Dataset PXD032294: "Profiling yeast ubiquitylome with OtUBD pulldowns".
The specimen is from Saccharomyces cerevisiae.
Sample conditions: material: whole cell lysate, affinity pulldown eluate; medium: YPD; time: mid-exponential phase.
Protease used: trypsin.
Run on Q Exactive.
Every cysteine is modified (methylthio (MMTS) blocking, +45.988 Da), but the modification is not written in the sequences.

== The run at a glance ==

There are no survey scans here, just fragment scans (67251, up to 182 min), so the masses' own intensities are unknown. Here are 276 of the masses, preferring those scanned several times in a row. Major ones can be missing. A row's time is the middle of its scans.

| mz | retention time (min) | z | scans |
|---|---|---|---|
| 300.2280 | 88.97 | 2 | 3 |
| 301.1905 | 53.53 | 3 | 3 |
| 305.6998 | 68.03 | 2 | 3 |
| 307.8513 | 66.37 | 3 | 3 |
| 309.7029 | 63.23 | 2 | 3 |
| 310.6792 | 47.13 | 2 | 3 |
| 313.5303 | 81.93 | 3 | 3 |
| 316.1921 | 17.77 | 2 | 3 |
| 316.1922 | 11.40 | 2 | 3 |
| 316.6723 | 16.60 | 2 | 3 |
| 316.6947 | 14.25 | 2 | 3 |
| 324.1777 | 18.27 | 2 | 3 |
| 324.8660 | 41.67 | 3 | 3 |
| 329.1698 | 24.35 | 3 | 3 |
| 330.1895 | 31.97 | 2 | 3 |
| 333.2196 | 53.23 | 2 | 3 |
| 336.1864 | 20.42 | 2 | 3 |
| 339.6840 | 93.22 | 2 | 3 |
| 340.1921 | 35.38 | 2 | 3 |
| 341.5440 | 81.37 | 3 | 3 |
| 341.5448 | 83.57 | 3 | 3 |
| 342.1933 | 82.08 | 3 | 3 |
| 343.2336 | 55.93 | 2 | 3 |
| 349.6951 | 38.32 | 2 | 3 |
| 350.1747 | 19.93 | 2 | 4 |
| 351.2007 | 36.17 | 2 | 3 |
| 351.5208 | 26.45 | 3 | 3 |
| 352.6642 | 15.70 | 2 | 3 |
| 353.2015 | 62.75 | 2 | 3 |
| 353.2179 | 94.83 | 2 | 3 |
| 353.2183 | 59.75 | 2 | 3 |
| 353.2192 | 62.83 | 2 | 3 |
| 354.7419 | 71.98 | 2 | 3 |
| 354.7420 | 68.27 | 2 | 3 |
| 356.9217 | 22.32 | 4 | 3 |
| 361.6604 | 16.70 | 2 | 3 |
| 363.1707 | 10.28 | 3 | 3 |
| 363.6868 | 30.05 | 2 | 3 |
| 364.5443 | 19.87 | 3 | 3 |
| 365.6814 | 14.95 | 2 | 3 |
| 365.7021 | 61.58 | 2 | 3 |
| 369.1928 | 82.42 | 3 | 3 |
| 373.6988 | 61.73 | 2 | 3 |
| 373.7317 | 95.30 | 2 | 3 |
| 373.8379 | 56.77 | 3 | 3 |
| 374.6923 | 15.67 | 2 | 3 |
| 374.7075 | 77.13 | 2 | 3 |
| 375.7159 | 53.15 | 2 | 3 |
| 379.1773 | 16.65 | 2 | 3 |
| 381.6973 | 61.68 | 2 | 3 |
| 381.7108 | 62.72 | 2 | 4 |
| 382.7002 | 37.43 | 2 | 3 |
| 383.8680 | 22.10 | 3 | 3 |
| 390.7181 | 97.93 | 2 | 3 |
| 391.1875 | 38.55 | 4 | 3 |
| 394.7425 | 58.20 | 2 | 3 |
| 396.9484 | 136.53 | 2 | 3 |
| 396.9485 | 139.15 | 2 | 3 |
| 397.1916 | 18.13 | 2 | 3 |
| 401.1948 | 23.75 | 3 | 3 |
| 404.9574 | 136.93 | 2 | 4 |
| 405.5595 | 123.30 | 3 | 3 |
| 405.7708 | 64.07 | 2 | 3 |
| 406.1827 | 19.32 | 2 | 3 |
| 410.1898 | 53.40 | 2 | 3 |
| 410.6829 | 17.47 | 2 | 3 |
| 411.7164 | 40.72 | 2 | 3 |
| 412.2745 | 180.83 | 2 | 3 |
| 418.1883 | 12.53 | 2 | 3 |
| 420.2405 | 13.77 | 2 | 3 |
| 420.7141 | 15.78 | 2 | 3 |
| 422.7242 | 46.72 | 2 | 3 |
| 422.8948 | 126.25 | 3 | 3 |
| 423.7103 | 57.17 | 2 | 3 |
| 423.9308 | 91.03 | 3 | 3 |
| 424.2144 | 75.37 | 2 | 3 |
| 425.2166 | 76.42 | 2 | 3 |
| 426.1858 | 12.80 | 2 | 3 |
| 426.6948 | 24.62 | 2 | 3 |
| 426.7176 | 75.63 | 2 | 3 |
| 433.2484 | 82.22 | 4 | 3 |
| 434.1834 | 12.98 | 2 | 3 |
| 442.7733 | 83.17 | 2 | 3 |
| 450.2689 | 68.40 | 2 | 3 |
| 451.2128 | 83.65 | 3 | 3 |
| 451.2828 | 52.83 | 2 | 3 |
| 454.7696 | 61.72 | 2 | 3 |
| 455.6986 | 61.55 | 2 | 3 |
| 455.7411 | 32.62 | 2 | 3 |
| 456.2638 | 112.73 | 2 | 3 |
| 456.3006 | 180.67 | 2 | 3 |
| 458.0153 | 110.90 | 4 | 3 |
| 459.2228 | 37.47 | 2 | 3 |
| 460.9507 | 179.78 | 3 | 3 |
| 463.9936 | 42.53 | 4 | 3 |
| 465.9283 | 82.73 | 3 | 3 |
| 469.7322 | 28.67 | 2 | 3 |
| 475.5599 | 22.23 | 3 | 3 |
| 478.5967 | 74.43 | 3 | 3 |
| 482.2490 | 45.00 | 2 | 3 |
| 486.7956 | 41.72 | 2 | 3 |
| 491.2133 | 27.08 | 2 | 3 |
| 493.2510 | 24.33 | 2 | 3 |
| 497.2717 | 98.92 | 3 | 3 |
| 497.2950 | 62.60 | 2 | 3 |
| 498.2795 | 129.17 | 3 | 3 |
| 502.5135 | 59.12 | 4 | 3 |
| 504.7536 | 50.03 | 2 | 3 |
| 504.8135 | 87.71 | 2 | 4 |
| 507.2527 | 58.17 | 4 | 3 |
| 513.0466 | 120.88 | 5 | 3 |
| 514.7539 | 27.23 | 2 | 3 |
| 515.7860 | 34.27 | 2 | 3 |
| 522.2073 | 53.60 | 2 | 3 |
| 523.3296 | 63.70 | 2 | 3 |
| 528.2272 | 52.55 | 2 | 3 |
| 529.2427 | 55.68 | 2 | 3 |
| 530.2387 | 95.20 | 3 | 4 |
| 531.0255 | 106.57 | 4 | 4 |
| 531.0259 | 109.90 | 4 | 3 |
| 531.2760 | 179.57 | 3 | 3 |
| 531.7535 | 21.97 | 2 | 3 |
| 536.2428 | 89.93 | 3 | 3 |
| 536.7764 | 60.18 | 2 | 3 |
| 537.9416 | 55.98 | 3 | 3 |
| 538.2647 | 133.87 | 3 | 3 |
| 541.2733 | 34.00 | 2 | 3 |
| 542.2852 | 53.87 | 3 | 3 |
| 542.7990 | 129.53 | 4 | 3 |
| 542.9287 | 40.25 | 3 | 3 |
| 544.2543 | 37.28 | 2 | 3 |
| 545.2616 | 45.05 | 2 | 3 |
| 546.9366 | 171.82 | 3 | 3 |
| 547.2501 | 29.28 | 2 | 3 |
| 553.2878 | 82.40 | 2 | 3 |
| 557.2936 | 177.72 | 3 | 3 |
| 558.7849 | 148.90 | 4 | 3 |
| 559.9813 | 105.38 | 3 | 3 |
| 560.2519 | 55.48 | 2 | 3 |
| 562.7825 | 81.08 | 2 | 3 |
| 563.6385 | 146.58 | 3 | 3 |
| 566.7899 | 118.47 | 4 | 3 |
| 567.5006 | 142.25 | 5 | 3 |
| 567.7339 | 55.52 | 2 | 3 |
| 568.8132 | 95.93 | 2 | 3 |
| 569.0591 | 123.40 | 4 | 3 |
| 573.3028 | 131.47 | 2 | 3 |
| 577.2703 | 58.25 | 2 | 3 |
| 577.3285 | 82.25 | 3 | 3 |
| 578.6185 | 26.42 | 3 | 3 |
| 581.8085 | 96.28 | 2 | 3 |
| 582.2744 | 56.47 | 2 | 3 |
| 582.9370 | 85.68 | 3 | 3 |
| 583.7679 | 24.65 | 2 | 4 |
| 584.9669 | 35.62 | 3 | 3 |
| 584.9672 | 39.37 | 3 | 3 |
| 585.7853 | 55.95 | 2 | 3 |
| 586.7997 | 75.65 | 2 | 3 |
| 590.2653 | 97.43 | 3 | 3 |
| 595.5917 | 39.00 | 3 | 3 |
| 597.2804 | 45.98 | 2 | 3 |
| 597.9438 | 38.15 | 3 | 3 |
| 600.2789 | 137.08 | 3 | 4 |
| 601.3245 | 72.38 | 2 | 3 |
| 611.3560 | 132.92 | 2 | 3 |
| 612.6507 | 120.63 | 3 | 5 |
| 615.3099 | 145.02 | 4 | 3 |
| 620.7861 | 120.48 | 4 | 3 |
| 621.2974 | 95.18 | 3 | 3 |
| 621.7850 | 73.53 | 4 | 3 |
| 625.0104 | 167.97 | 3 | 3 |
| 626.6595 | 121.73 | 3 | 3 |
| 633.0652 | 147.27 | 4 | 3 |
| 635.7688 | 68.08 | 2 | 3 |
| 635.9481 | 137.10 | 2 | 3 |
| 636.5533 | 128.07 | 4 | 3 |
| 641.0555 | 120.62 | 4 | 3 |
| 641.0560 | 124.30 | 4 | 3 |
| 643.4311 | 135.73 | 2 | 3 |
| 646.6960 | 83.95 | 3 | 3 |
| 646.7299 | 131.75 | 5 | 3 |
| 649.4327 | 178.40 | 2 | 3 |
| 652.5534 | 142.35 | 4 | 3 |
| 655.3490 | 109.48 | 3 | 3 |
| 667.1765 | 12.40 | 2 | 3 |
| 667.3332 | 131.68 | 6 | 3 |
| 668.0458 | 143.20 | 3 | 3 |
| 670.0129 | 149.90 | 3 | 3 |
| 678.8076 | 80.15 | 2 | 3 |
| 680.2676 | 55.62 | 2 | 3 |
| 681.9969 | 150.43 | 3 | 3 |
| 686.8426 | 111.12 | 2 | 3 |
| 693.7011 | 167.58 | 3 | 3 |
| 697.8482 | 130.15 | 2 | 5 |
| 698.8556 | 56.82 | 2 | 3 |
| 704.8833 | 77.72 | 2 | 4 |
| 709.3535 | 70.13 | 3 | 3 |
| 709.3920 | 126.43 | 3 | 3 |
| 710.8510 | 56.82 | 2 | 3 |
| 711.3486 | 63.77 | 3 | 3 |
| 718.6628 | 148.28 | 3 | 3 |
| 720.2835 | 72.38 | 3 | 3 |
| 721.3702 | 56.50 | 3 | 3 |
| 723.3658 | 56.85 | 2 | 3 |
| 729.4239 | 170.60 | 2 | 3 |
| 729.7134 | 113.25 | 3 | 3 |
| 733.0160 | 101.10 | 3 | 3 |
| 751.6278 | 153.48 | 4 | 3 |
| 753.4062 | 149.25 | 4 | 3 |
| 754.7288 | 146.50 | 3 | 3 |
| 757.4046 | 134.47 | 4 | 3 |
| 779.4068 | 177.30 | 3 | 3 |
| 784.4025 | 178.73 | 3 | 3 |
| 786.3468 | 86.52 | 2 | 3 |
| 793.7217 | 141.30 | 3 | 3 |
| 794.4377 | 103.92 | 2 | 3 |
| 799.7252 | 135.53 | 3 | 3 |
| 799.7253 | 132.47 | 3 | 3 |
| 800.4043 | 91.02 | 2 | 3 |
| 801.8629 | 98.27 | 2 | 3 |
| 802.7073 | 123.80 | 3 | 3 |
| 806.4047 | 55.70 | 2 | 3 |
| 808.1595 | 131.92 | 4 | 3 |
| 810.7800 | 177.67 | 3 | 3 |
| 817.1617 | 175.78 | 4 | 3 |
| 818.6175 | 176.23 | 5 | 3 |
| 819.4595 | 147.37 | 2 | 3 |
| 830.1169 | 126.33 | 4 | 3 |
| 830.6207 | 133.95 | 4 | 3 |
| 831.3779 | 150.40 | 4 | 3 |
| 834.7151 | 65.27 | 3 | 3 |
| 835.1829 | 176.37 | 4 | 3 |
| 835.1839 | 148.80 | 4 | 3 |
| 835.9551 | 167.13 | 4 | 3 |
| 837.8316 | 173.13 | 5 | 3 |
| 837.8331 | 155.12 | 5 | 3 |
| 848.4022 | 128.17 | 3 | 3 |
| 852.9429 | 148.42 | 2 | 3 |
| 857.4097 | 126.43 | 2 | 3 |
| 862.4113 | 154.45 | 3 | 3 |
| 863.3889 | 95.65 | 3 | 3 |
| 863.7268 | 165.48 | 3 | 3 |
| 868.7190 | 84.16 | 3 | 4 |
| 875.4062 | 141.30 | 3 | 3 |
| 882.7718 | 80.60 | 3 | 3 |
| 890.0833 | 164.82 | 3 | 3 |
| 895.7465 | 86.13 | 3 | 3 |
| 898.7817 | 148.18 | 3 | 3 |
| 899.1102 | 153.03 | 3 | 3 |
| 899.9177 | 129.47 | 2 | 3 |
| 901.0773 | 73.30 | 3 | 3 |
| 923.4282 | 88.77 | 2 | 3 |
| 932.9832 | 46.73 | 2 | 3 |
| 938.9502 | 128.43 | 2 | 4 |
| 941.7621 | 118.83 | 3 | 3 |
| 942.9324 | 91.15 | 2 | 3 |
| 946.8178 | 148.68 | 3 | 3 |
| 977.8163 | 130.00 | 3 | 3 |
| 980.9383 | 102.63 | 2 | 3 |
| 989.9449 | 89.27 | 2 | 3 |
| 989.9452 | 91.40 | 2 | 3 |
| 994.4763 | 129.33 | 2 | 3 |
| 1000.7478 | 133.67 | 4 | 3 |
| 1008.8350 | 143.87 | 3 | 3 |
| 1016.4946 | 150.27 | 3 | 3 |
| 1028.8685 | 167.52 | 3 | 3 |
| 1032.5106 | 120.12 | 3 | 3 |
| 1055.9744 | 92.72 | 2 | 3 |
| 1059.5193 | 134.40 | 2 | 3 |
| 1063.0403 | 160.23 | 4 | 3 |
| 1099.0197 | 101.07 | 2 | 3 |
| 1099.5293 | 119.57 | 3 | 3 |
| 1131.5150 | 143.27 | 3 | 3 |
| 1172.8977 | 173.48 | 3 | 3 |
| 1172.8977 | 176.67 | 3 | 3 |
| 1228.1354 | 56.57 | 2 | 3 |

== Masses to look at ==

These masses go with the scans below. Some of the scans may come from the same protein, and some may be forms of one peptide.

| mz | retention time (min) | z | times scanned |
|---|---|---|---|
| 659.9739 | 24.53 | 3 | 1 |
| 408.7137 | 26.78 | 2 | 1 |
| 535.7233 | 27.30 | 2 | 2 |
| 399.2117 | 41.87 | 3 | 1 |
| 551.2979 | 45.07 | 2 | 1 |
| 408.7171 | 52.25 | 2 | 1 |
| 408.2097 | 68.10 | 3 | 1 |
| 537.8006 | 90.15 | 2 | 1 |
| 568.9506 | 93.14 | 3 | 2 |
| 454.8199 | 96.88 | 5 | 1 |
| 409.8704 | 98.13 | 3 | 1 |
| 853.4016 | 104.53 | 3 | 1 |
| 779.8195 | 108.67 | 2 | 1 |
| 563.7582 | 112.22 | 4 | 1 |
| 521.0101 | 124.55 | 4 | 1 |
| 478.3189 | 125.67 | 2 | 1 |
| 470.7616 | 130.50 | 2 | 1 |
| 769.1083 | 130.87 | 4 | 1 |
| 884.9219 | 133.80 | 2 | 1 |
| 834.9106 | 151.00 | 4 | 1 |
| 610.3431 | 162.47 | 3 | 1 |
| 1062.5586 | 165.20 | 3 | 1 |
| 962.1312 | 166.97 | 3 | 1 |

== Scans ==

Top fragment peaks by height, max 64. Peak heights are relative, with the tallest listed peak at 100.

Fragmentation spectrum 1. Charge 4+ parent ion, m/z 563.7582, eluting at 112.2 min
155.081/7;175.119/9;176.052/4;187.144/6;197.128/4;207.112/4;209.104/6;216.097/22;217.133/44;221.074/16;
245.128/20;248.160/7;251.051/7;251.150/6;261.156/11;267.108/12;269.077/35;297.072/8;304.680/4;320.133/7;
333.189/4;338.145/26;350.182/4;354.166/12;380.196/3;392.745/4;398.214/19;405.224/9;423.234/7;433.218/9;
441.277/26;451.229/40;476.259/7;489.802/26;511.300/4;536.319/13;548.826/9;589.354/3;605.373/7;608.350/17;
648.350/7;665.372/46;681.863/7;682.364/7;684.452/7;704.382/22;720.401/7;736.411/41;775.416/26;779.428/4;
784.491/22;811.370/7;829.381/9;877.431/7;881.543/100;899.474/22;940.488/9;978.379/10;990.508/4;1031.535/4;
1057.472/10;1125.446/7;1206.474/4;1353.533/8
Hits:
  FCEGTYHLAGPMYAGPLHNK, probable
From: tRNA (guanine(26)-N(2))-dimethyltransferase, mitochondrial (TRM1, P15565)
Peak annotations: 665.372 (y6), 736.411 (y7), 269.077 (a2), 899.474 (y8), 398.214 (y3), 608.350 (y5), 261.156 (y2), 405.224 (int(GPLH)), 297.072 (b2), 1353.533 (b12), 1125.446 (b10), 648.350 (y6-NH3), 333.189 (y6^2), 511.300 (y4), 304.680 (y5^2)

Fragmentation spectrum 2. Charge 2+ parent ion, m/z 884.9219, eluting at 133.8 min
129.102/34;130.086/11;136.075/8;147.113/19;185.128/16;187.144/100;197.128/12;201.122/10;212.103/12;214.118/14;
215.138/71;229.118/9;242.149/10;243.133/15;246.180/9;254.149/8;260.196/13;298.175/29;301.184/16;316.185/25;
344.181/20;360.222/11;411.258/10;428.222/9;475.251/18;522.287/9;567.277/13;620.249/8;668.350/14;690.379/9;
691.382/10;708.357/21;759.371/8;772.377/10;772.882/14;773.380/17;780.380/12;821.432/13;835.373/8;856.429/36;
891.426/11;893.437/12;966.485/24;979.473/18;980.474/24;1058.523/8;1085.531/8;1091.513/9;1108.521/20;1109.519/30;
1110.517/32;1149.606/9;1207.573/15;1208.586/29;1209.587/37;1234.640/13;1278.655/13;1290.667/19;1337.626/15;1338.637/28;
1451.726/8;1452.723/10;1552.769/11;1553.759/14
Hits:
  IAGCSPNISVNVGDFTK selected as M+1, probable
From: 25S rRNA (cytosine(2278)-C(5))-methyltransferase (RCM1, P53972)
Peak annotations: 129.102 (y1-H2O), 966.485 (y9), 147.113 (y1), 1290.667 (y12), 185.128 (b2), 567.277 (y5), 780.380 (y7), 130.086 (y1-NH3), 242.149 (b3)

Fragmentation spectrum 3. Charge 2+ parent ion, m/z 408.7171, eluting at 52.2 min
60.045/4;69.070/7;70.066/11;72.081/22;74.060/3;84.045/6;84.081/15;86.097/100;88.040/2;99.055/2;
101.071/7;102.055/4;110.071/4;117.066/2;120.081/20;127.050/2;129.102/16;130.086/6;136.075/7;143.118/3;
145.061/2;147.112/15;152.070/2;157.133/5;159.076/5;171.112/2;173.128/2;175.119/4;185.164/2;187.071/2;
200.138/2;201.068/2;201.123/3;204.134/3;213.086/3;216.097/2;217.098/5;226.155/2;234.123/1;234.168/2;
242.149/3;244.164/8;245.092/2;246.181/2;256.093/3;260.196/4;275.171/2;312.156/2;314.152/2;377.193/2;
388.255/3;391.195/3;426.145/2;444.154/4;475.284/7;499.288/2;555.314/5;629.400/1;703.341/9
Hits:
  FNPDVPK, probable
From: U3 small nucleolar RNA-associated protein 6 (UTP6, Q02354)
Peak annotations: 72.081 (imm V), 120.081 (imm F), 129.102 (y1-H2O), 147.112 (y1), 84.081 (imm K-NH3), 70.066 (imm P), 244.164 (y2), 130.086 (y1-NH3), 555.314 (y5), 88.040 (imm D), 245.092 (b2-NH3), 226.155 (y2-H2O), 312.156 (int(PDV)), 234.123 (a2)

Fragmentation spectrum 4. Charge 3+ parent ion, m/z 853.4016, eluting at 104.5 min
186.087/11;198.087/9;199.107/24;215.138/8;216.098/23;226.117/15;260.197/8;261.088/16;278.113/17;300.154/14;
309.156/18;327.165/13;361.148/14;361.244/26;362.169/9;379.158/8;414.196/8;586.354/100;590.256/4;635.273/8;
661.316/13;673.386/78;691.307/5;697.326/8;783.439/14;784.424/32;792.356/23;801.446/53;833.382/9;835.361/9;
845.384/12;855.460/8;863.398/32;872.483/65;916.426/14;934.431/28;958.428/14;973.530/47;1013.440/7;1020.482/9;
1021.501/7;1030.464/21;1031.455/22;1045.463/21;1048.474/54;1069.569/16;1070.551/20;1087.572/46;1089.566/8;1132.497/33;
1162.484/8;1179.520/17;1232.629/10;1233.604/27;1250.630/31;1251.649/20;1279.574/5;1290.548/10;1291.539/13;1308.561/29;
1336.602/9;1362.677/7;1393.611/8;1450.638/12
Hits:
  TPTPTYMAANMEYNTAQSPQTLK, confident
From: Guanine nucleotide-binding protein subunit beta (STE4, P18851)
Peak annotations: 586.354 (y5), 673.386 (y6), 872.483 (y8), 1048.474 (b10), 801.446 (y7), 973.530 (y9), 1087.572 (y10), 863.398 (b8), 784.424 (y7-NH3), 1250.630 (y11), 1308.561 (b12), 934.431 (b9), 1233.604 (y11-NH3), 361.244 (y3), 199.107 (b2), 216.098 (int(NT)), 792.356 (b7), 1031.455 (b10-NH3), 1030.464 (b10-H2O), 1070.551 (y10-NH3), 309.156 (int(PQT-H2O)), 1179.520 (b11), 278.113 (int(YN)), 1069.569 (y10-H2O), 261.088 (int(ME)), 226.117 (int(PQ)), 916.426 (b9-H2O), 361.148 (int(YNT-H2O)), 783.439 (y7-H2O), 300.154 (b3), 1291.539 (b12-NH3), 327.165 (int(PQT)), 661.316 (b6), 845.384 (b8-H2O), 186.087 (int(AN)), 1232.629 (y11-H2O), 1290.548 (b12-H2O), 198.087 (int(NT-H2O)), 1020.482 (a10), 362.169 (int(PTY)), 855.460 (y8-NH3), 260.197 (y2), 215.138 (int(TL)), 1162.484 (b11-NH3), 414.196 (int(SPQT)), 379.158 (int(YNT)), 691.307 (int(PTPTYM))
Probable co-eluting peptide: GSLGGGFSSGGFSGGSFSR, charge 2, m/z 854.39; its peaks: 697.326 (y7), 1045.463 (y11), 1132.497 (y12), 1279.574 (y13), 1393.611 (y15), 1450.638 (y16)

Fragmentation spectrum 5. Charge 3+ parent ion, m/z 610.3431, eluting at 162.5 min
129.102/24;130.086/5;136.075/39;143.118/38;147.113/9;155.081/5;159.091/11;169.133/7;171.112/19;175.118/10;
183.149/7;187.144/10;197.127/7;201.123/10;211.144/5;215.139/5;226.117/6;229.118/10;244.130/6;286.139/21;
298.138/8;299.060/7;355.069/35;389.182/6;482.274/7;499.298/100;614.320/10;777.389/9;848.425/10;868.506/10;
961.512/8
Hits:
  GIDLLDKLLAYDPINR, confident
From: Cyclin-dependent kinase 1 (CDC28, P00546)
Peak annotations: 499.298 (y4), 136.075 (imm Y), 143.118 (a2), 286.139 (b3), 171.112 (b2), 229.118 (int(ID)), 201.123 (int(ID-CO)), 175.118 (y1), 868.506 (b8), 614.320 (y5), 848.425 (y7), 777.389 (y6), 961.512 (y8), 183.149 (int(PI-CO)), 482.274 (y4-NH3), 244.130 (int(DK)), 211.144 (int(PI))

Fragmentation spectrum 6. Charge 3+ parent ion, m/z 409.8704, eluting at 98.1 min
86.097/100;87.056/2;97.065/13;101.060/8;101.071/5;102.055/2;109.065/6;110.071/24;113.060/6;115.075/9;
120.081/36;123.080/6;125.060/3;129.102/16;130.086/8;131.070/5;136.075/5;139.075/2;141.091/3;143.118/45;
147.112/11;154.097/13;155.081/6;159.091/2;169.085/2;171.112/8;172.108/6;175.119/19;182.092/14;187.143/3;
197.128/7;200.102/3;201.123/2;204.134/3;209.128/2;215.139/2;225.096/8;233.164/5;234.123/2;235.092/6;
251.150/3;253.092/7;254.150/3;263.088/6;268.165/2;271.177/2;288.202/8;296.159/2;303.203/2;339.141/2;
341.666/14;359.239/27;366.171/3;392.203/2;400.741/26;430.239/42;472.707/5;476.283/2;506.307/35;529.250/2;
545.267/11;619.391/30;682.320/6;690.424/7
Hits:
  GLLCLHDPASR, confident
From: Serine/threonine-protein kinase ENV7 (ENV7, Q12003)
Peak annotations: 86.097 (imm L/I), 143.118 (a2), 430.239 (y4), 110.071 (imm H), 175.119 (y1), 341.666 (y6^2), 545.267 (y5), 225.096 (int(HD-CO)), 171.112 (b2), 253.092 (int(HD)), 235.092 (int(LC-CO)), 682.320 (y6), 263.088 (int(LC)), 472.707 (y8^2), 251.150 (int(LH)), 529.250 (y9^2)

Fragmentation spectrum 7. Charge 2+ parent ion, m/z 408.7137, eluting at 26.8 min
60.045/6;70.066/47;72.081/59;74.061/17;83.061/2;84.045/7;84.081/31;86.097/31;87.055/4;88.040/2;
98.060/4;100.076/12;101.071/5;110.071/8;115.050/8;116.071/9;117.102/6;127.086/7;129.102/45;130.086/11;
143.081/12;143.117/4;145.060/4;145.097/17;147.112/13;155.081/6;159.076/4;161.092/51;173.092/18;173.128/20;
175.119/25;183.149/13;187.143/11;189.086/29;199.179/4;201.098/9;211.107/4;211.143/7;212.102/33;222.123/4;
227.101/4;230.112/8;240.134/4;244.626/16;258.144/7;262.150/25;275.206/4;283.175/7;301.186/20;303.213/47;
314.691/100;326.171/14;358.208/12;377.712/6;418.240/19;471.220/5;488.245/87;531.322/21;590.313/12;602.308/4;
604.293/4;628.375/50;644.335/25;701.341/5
Hits:
  ATGVPESR, confident
From: LETM1 domain-containing protein YLH47, mitochondrial (YLH47, Q06493)
Peak annotations: 488.245 (y4), 72.081 (imm V), 70.066 (imm P), 212.102 (b3-H2O), 644.335 (y6), 175.119 (y1), 262.150 (y2), 173.092 (b2), 74.061 (imm T), 145.097 (a2), 244.626 (y4^2), 326.171 (int(VPE)), 230.112 (b3), 84.045 (imm E-H2O), 258.144 (int(TGV)), 60.045 (imm S), 155.081 (b2-H2O), 471.220 (y4-NH3), 240.134 (int(TGV-H2O))

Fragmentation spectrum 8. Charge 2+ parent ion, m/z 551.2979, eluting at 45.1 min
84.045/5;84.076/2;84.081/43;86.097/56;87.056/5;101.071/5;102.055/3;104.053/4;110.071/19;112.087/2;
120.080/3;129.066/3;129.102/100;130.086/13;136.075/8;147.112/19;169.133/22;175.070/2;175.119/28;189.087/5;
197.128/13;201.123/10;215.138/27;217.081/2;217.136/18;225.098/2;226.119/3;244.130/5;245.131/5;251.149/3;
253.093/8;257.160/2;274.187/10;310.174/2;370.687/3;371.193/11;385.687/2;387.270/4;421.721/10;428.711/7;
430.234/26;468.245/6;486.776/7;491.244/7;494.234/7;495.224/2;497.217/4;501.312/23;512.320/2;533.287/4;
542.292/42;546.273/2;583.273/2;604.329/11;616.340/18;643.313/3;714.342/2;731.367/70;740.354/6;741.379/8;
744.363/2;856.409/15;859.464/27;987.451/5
Hits:
  ELKDDNIVR, confident
From: Cyclin-dependent kinase 1 (CDC28, P00546)
Peak annotations: 731.367 (y6), 86.097 (imm L/I), 84.081 (imm K-NH3), 542.292 (precursor-H2O^2), 175.119 (y1), 859.464 (y7), 215.138 (a2), 430.234 (y7^2), 501.312 (y4), 616.340 (y5), 274.187 (y2), 421.721 (y7-NH3^2), 486.776 (y8^2), 468.245 (b4-H2O), 84.045 (imm E-H2O), 87.056 (imm N), 244.130 (int(KD)), 387.270 (y3), 102.055 (a1), 257.160 (y2-NH3), 583.273 (b5-H2O), 714.342 (y6-NH3), 112.087 (imm R-NH3)
Probable co-eluting peptide: LMDHLENTK, charge 2, m/z 550.77; its peaks: 147.112 (y1), 245.131 (b2), 491.244 (y4), 497.217 (b4), 604.329 (y5), 856.409 (y7), 987.451 (y8)

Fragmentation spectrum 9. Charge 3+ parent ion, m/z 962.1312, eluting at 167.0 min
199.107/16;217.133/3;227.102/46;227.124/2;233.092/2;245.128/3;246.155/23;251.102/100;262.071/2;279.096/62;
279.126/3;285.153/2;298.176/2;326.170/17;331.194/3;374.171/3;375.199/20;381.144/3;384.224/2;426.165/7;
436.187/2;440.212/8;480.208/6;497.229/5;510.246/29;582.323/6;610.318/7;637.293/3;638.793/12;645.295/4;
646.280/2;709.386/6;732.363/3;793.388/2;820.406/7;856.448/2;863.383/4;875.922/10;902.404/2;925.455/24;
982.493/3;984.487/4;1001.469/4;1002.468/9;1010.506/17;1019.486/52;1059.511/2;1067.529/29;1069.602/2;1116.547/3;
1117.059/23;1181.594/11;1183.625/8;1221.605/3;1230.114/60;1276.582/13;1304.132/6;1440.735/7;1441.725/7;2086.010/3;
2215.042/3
Hits:
  DYFPEVNGIVFLVDAADPERFDEAR, confident
From: Small COPII coat GTPase SAR1 (SAR1, P20606)
Peak annotations: 251.102 (a2), 279.096 (b2), 1230.114 (y22^2), 1019.486 (y8), 227.102 (int(PE)), 1067.529 (y19^2), 510.246 (y8^2), 925.455 (y16^2), 246.155 (y2), 1117.059 (y20^2), 375.199 (y3), 1010.506 (y18^2), 326.170 (int(PEV)), 199.107 (int(PE-CO)), 1276.582 (y11), 638.793 (y11^2), 1181.594 (y21^2), 875.922 (y15^2), 1002.468 (y8-NH3), 440.212 (int(PEVN)), 426.165 (b3), 820.406 (y22^3), 610.318 (int(PEVNGI)), 1001.469 (y8-H2O), 645.295 (int(PERFD)), 637.293 (y5), 217.133 (int(FP-CO)), 374.171 (int(FPE)), 245.128 (int(FP)), 1221.605 (y22-NH3^2), 285.153 (int(NGI)), 384.224 (int(VNGI)), 793.388 (y6)

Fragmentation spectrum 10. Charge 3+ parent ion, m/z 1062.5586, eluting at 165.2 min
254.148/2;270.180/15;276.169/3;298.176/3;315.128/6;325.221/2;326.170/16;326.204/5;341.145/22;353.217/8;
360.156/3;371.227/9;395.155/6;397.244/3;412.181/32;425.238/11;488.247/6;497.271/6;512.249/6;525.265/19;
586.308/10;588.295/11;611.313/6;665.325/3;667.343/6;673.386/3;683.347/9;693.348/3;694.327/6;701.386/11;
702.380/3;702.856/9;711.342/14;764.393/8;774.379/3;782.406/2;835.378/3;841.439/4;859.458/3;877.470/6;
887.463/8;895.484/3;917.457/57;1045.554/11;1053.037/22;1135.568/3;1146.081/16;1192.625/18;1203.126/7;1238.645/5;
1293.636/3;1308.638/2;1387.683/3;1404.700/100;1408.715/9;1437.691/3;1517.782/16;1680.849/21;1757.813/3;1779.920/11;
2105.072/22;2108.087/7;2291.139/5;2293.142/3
Hits:
  VLGTPNEAIWPDIVYLPDFKPSFPQWR, confident
From: Cyclin-dependent kinase 1 (CDC28, P00546)
Peak annotations: 1404.700 (y11), 917.457 (y7), 412.181 (int(PNEA)), 2105.072 (y17), 341.145 (int(PNE)), 1053.037 (y17^2), 1680.849 (y13), 525.265 (int(PNEAI)), 1192.625 (y9), 326.170 (int(PDI)), 1146.081 (y18^2), 1517.782 (y12), 270.180 (b3), 711.342 (int(PNEAIW)), 701.386 (int(PDIVYL)), 1045.554 (y8), 425.238 (int(PDIV)), 1779.920 (y14), 588.295 (y9-NH3^2), 586.308 (y4), 702.856 (y11^2), 371.227 (b4), 764.393 (b8-H2O), 353.217 (b4-H2O), 512.249 (int(IWPD)), 488.247 (int(PDFK)), 877.470 (b9-H2O), 315.128 (int(NEA)), 2291.139 (y18), 360.156 (int(PDF)), 693.348 (b7-H2O), 1293.636 (b12), 276.169 (int(FK)), 1387.683 (y11-NH3), 895.484 (b9), 782.406 (b8)

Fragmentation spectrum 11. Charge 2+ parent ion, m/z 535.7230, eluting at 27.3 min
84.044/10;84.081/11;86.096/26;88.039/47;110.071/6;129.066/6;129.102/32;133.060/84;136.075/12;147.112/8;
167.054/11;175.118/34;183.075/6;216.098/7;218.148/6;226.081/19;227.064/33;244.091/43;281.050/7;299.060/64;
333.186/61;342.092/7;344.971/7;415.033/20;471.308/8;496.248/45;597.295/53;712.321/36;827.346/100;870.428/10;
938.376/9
Hits:
  DQDDTYGTR, confident
From: tRNA (guanine(26)-N(2))-dimethyltransferase, mitochondrial (TRM1, P15565)
Peak annotations: 827.346 (y7), 333.186 (y3), 597.295 (y5), 88.039 (a1), 496.248 (y4), 244.091 (b2), 712.321 (y6), 175.118 (y1), 227.064 (b2-NH3), 226.081 (b2-H2O), 136.075 (imm Y), 84.044 (imm Q-NH3), 938.376 (y8-NH3), 342.092 (b3-NH3), 216.098 (a2)

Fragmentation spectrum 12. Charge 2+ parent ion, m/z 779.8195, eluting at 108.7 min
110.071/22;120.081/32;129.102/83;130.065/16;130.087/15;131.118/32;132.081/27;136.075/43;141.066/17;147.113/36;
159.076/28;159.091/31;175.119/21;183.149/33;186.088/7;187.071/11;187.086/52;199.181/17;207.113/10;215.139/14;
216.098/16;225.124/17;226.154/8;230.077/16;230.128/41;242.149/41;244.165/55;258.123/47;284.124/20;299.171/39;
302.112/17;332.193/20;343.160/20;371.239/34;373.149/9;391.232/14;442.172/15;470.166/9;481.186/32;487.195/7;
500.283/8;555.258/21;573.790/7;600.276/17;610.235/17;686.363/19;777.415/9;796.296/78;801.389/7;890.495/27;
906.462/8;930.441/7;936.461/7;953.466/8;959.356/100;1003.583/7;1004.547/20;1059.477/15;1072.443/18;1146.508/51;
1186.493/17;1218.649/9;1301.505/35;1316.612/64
Hits:
  AWDNLYGEECGQK, confident
From: tRNA (guanine(26)-N(2))-dimethyltransferase, mitochondrial (TRM1, P15565)
Peak annotations: 959.356 (y8), 129.102 (y1-H2O), 796.296 (y7), 258.123 (b2), 136.075 (imm Y), 230.128 (a2), 147.113 (y1), 1301.505 (y11), 481.186 (y4), 159.091 (imm W), 343.160 (int(DNL)), 332.193 (y3), 1072.443 (y9), 610.235 (y5), 600.276 (b5), 1186.493 (y10), 130.087 (y1-NH3), 373.149 (b3), 470.166 (b4-NH3), 487.195 (b4)

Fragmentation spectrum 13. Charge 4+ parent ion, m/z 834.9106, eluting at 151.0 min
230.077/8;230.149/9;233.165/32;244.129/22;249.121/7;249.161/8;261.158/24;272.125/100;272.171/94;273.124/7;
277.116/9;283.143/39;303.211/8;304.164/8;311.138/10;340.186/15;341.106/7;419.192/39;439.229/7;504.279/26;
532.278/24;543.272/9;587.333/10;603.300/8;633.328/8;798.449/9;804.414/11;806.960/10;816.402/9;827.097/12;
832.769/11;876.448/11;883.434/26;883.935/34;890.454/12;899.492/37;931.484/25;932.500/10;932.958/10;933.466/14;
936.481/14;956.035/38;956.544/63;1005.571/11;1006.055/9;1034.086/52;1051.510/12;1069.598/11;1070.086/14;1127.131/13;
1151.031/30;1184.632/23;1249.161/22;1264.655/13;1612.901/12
Hits:
  ITKFEDGVFTGNYVTGVEDGYIQELEEKR, probable
From: Amidophosphoribosyltransferase (ADE4, P04046)
Peak annotations: 883.935 (y15^2 13C), 883.434 (y15^2), 931.484 (y7), 933.466 (y16^2 13C), 1264.655 (y10), 890.454 (b8), 804.414 (y13^2), 932.958 (y16^2), 816.402 (y21^3), 303.211 (y2)

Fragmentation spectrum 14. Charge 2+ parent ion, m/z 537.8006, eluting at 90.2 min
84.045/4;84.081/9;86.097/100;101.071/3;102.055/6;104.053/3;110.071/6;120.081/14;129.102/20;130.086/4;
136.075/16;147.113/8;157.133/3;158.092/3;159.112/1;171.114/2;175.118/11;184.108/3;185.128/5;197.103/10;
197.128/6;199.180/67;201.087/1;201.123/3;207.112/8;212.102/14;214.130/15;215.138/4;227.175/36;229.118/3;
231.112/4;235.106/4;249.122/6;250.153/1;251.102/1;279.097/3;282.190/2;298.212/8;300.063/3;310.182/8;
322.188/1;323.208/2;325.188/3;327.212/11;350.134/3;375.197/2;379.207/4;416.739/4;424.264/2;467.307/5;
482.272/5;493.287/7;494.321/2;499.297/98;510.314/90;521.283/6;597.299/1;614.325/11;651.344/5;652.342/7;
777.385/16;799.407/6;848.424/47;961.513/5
Relative to scan 5, the neutral mass is about 754.42 Da lighter. Shared peaks include that scan's y1, y4, y5, y6, y7 and y8.
Hits:
  LLAYDPINR, confident
From: Cyclin-dependent kinase 1 (CDC28, P00546)
Peak annotations: 86.097 (imm L/I), 499.297 (y4), 199.180 (a2), 848.424 (y7), 227.175 (b2), 136.075 (imm Y), 777.385 (y6), 175.118 (y1), 614.325 (y5), 298.212 (b3), 207.112 (int(AY-CO)), 482.272 (y4-NH3), 185.128 (int(LA)), 961.513 (y8), 235.106 (int(AY)), 157.133 (int(LA-CO)), 325.188 (int(PIN)), 279.097 (int(YD)), 350.134 (int(AYD)), 158.092 (y1-NH3), 597.299 (y5-NH3), 250.153 (y4^2), 251.102 (int(YD-CO))

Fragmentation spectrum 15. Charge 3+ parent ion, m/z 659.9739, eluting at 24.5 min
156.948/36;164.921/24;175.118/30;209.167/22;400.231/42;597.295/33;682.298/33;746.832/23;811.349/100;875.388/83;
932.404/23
Hits:
  INKEEHRDQDDTYGTR selected as M+1, probable
From: tRNA (guanine(26)-N(2))-dimethyltransferase, mitochondrial (TRM1, P15565)
Peak annotations: 811.349 (y13^2), 875.388 (y14^2), 682.298 (y11^2), 597.295 (y5), 175.118 (y1), 932.404 (y15^2)

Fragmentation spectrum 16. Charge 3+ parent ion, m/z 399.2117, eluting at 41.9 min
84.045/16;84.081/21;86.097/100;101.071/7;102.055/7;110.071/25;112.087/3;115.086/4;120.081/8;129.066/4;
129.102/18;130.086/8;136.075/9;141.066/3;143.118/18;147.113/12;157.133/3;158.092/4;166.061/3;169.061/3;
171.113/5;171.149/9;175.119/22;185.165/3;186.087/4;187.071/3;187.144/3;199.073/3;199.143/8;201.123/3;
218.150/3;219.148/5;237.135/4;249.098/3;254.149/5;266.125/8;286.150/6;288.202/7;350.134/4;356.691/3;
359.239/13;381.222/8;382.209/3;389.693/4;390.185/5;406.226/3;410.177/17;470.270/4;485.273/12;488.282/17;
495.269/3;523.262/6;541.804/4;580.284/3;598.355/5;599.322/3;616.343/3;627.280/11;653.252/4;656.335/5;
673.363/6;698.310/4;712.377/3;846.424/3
Hits:
  HQSGIGQEALR, confident
From: Bud site selection protein RAX1 (RAX1, Q08760)
Peak annotations: 86.097 (imm L/I), 110.071 (imm H), 175.119 (y1), 143.118 (int(GI-CO)), 410.177 (b4), 488.282 (y4), 84.045 (imm E-H2O), 359.239 (y3), 266.125 (b2), 101.071 (imm Q), 102.055 (imm E), 288.202 (y2), 523.262 (b5), 673.363 (y6), 656.335 (y6-NH3), 171.113 (int(GI)), 186.087 (int(GQ)), 158.092 (y1-NH3), 470.270 (y4-H2O), 495.269 (a5), 112.087 (imm R-NH3), 580.284 (b6), 249.098 (b2-NH3), 616.343 (y5)

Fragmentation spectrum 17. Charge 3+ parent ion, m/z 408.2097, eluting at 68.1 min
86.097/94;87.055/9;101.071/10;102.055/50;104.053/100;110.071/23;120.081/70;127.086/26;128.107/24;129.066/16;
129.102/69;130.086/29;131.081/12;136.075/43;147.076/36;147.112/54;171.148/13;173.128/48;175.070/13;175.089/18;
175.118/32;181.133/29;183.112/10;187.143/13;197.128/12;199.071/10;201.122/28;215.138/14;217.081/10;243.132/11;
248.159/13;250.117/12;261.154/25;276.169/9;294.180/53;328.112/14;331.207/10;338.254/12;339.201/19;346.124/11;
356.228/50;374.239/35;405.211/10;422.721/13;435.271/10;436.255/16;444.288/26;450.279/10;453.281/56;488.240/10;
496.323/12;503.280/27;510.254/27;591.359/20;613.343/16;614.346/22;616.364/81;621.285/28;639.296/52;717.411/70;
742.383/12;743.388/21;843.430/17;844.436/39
Hits:
  KLNPMESEFK, confident
From: Amidophosphoribosyltransferase (ADE4, P04046)
Peak annotations: 104.053 (imm M), 86.097 (imm L/I), 120.081 (imm F), 129.102 (y1-H2O), 453.281 (b4), 147.112 (y1), 294.180 (y2), 639.296 (y5), 356.228 (b3), 102.055 (imm E), 130.086 (y1-NH3), 621.285 (y5-H2O), 510.254 (y4), 339.201 (b3-NH3), 436.255 (b4-NH3), 328.112 (int(ESE-H2O)), 346.124 (int(ESE)), 435.271 (b4-H2O), 405.211 (y3-H2O), 276.169 (y2-H2O), 87.055 (imm N)

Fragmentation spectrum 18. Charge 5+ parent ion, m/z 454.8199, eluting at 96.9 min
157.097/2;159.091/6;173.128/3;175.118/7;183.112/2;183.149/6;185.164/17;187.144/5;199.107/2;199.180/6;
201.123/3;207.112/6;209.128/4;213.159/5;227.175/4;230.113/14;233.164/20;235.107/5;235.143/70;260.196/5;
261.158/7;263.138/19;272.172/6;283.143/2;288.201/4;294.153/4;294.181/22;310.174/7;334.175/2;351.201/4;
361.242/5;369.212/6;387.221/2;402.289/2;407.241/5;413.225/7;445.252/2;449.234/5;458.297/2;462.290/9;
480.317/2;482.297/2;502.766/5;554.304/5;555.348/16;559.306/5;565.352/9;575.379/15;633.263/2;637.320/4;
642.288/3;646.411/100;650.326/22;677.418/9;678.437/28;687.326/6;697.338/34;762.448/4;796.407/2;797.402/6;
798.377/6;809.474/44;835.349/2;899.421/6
Hits:
  TGVHLFEDPEQDKHDIDFK, possible
From: RNA polymerase II subunit B1 CTD phosphatase RTR1 (RTR1, P40084), if the peptide is right
Peak annotations: 294.181 (y2), 899.421 (b8), 637.320 (y5)

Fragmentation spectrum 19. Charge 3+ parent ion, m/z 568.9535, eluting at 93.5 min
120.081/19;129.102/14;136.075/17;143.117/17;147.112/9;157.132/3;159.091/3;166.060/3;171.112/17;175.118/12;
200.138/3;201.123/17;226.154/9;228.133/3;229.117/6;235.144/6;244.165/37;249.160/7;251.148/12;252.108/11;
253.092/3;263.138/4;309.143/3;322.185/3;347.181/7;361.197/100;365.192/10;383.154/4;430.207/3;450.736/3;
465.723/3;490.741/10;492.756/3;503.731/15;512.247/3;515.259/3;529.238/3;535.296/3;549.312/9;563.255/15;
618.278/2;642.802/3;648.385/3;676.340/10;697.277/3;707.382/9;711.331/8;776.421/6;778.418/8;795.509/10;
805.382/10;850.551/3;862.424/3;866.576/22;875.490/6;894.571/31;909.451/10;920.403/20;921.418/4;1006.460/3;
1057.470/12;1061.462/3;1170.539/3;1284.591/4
Hits:
  VALHNIHDEISDWR, confident
From: Bud site selection protein RAX1 (RAX1, Q08760)
Peak annotations: 361.197 (y2), 920.403 (y7), 171.112 (b2), 143.117 (a2), 563.255 (y4), 1057.470 (y8), 175.118 (y1), 805.382 (y6), 365.192 (int(LHN)), 676.340 (y5), 711.331 (y11^2), 1284.591 (y10), 322.185 (int(ALH)), 1170.539 (y9), 512.247 (y12^3), 642.802 (y10^2), 535.296 (b5), 648.385 (b6), 529.238 (y8^2), 515.259 (b9^2), 159.091 (imm W), 450.736 (b8^2)

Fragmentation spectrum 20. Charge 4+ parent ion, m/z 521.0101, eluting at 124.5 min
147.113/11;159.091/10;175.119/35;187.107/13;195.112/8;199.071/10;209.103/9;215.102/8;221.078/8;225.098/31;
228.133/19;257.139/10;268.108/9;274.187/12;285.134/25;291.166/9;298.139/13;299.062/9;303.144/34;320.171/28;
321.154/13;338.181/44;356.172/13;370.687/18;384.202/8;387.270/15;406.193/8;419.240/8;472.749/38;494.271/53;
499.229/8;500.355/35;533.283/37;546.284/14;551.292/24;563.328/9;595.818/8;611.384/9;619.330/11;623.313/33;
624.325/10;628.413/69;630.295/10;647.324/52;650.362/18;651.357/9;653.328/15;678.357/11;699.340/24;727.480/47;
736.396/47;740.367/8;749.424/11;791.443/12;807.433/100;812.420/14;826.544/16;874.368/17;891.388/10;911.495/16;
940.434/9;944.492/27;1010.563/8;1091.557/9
Hits:
  YRVNNEDVFHALEGVYR, confident
From: Amidophosphoribosyltransferase (ADE4, P04046)
Peak annotations: 807.433 (y7), 494.271 (y4), 647.324 (b5), 736.396 (y6), 338.181 (y2), 472.749 (y8^2), 533.283 (b4), 175.119 (y1), 303.144 (b2-NH3), 623.313 (y5), 320.171 (b2), 944.492 (y8), 285.134 (int(FH)), 874.368 (b7-NH3), 653.328 (y11^2), 546.284 (y9^2), 321.154 (y2-NH3), 187.107 (int(DV-CO)), 356.172 (int(FHA)), 619.330 (a5), 891.388 (b7), 630.295 (b5-NH3), 257.139 (int(FH-CO)), 1091.557 (y9), 209.103 (int(HA)), 499.229 (int(DVFH)), 419.240 (b3), 215.102 (int(DV)), 384.202 (int(VFH)), 595.818 (y10^2)

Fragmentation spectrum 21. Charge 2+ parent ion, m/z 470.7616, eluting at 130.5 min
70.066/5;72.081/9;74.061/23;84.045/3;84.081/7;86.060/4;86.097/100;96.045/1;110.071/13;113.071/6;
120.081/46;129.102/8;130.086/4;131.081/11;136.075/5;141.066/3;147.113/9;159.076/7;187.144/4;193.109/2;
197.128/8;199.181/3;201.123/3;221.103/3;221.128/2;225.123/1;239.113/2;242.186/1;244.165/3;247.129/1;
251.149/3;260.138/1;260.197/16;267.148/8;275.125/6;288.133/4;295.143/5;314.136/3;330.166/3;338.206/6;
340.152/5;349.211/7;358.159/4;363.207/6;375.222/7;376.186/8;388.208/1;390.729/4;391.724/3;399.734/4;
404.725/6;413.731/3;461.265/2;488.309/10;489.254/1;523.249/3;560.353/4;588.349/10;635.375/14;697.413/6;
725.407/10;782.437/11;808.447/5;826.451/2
Hits:
  GTFFLDLK, confident
From: 2-acyl-1-lysophosphatidylinositol acyltransferase (CST26, P38226)
Peak annotations: 86.097 (imm L/I), 120.081 (imm F), 74.061 (imm T), 260.197 (y2), 635.375 (y5), 782.437 (y6), 131.081 (a2), 488.309 (y4), 147.113 (y1), 267.148 (int(FF-CO)), 129.102 (y1-H2O), 376.186 (int(FLD)), 159.076 (b2), 375.222 (y3), 84.081 (imm K-NH3), 295.143 (int(FF)), 130.086 (y1-NH3), 288.133 (b3-H2O), 141.066 (b2-H2O), 391.724 (y6^2), 242.186 (y2-H2O)

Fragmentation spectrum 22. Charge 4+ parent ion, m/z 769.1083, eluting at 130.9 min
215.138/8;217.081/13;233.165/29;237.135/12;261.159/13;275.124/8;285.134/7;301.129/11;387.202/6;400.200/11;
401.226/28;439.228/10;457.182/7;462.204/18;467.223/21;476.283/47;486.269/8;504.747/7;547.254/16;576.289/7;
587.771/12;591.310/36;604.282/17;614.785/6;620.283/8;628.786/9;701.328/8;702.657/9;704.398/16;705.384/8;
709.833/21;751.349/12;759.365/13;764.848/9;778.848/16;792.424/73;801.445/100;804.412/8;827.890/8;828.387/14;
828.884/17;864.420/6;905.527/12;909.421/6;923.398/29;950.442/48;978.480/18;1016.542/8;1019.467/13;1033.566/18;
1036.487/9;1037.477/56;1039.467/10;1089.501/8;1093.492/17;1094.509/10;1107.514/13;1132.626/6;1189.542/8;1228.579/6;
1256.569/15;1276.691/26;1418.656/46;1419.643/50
Hits:
  SEIHHFGDIGYYHVPFHSCPIDTSIR, confident
From: Alpha-1,2 mannosyltransferase KTR1 (KTR1, P27810)
Peak annotations: 801.445 (y7), 1037.477 (y9), 1419.643 (b12), 950.442 (y8), 476.283 (y4), 1418.656 (y12), 591.310 (y5), 923.398 (b8), 401.226 (y7^2), 467.223 (b4), 709.833 (y12^2), 462.204 (b8^2), 828.884 (b14^2 13C), 604.282 (b5), 1093.492 (b10), 778.848 (b13^2), 704.398 (y6), 547.254 (b10^2), 1256.569 (b11), 828.387 (b14^2), 759.365 (y13^2), 1019.467 (y17^2), 217.081 (b2), 237.135 (int(HV)), 587.771 (y10^2), 751.349 (b6), 400.200 (int(YHV)), 301.129 (int(YH)), 439.228 (a4), 628.786 (b11^2), 764.848 (precursor-NH3^4), 1036.487 (b9), 827.890 (y14^2), 275.124 (int(HH)), 285.134 (int(HF)), 457.182 (int(HFGD)), 576.289 (a5), 1228.579 (a11), 909.421 (y15^2)

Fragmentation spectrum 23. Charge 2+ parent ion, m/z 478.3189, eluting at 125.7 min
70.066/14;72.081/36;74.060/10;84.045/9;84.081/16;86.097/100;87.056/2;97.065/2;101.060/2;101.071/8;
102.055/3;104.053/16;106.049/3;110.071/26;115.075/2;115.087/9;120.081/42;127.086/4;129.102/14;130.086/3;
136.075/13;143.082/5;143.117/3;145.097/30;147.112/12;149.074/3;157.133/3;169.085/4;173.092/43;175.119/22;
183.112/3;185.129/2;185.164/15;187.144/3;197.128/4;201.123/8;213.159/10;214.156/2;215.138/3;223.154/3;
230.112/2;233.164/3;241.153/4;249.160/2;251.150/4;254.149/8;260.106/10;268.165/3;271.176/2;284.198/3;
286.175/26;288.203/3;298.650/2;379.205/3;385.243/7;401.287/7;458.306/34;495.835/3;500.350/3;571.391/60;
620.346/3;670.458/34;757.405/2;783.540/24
Hits:
  TALVIGILR, confident
From: Protein OCA4 (OCA4, P25366)
Peak annotations: 86.097 (imm L/I), 571.391 (y5), 173.092 (b2), 72.081 (imm V), 670.458 (y6), 458.306 (y4), 145.097 (a2), 286.175 (b3), 783.540 (y7), 175.119 (y1), 185.164 (int(LV-CO)), 74.060 (a1), 213.159 (int(LV)), 401.287 (y3), 385.243 (b4), 288.203 (y2), 284.198 (int(ALV)), 268.165 (b3-H2O), 157.133 (int(AL-CO)), 185.129 (int(AL)), 271.176 (y2-NH3)

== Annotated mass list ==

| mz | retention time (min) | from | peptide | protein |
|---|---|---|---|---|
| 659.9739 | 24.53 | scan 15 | INKEEHRDQDDTYGTR selected as M+1 | TRM1 |
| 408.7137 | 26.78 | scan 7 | ATGVPESR | YLH47 |
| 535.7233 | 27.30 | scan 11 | DQDDTYGTR | TRM1 |
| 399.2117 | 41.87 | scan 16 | HQSGIGQEALR | RAX1 |
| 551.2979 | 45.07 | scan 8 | ELKDDNIVR | CDC28 |
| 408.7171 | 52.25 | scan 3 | FNPDVPK | UTP6 |
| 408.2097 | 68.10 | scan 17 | KLNPMESEFK | ADE4 |
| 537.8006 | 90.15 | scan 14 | LLAYDPINR | CDC28 |
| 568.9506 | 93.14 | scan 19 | VALHNIHDEISDWR | RAX1 |
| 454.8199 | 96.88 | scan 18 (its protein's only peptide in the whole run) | TGVHLFEDPEQDKHDIDFK (uncertain) | RTR1, if the peptide is right (rests on one peptide) |
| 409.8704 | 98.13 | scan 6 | GLLCLHDPASR | ENV7 |
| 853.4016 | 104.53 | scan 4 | TPTPTYMAANMEYNTAQSPQTLK | STE4 |
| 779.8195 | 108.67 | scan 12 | AWDNLYGEECGQK | TRM1 |
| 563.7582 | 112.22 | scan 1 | FCEGTYHLAGPMYAGPLHNK | TRM1 |
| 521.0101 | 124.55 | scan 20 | YRVNNEDVFHALEGVYR | ADE4 |
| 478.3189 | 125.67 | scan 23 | TALVIGILR | OCA4 |
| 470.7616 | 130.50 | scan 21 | GTFFLDLK | CST26 |
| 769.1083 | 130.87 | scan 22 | SEIHHFGDIGYYHVPFHSCPIDTSIR | KTR1 |
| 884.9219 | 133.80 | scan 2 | IAGCSPNISVNVGDFTK selected as M+1 | RCM1 |
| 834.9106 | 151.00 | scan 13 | ITKFEDGVFTGNYVTGVEDGYIQELEEKR | ADE4 |
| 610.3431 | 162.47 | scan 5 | GIDLLDKLLAYDPINR | CDC28 |
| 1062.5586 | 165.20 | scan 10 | VLGTPNEAIWPDIVYLPDFKPSFPQWR | CDC28 |
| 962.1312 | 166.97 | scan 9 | DYFPEVNGIVFLVDAADPERFDEAR | SAR1 |

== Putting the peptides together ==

- Scans 1, 11, 12 and 15: 4 peptides of tRNA (guanine(26)-N(2))-dimethyltransferase, mitochondrial (TRM1, P15565). These scans cover residues 79-91, 372-391 and 400-415 of its 570 residues.
- Scans 5, 8, 10 and 14: 4 peptides of Cyclin-dependent kinase 1 (CDC28, P00546). These scans cover residues 64-72, 227-253 and 268-283 of its 298 residues.
- Scans 13, 17 and 20: 3 peptides of Amidophosphoribosyltransferase (ADE4, P04046). These scans cover residues 149-165, 356-365 and 458-486 of its 510 residues.
- Scans 16 and 19: 2 peptides of Bud site selection protein RAX1 (RAX1, Q08760). These scans cover residues 141-151 and 251-264 of its 435 residues.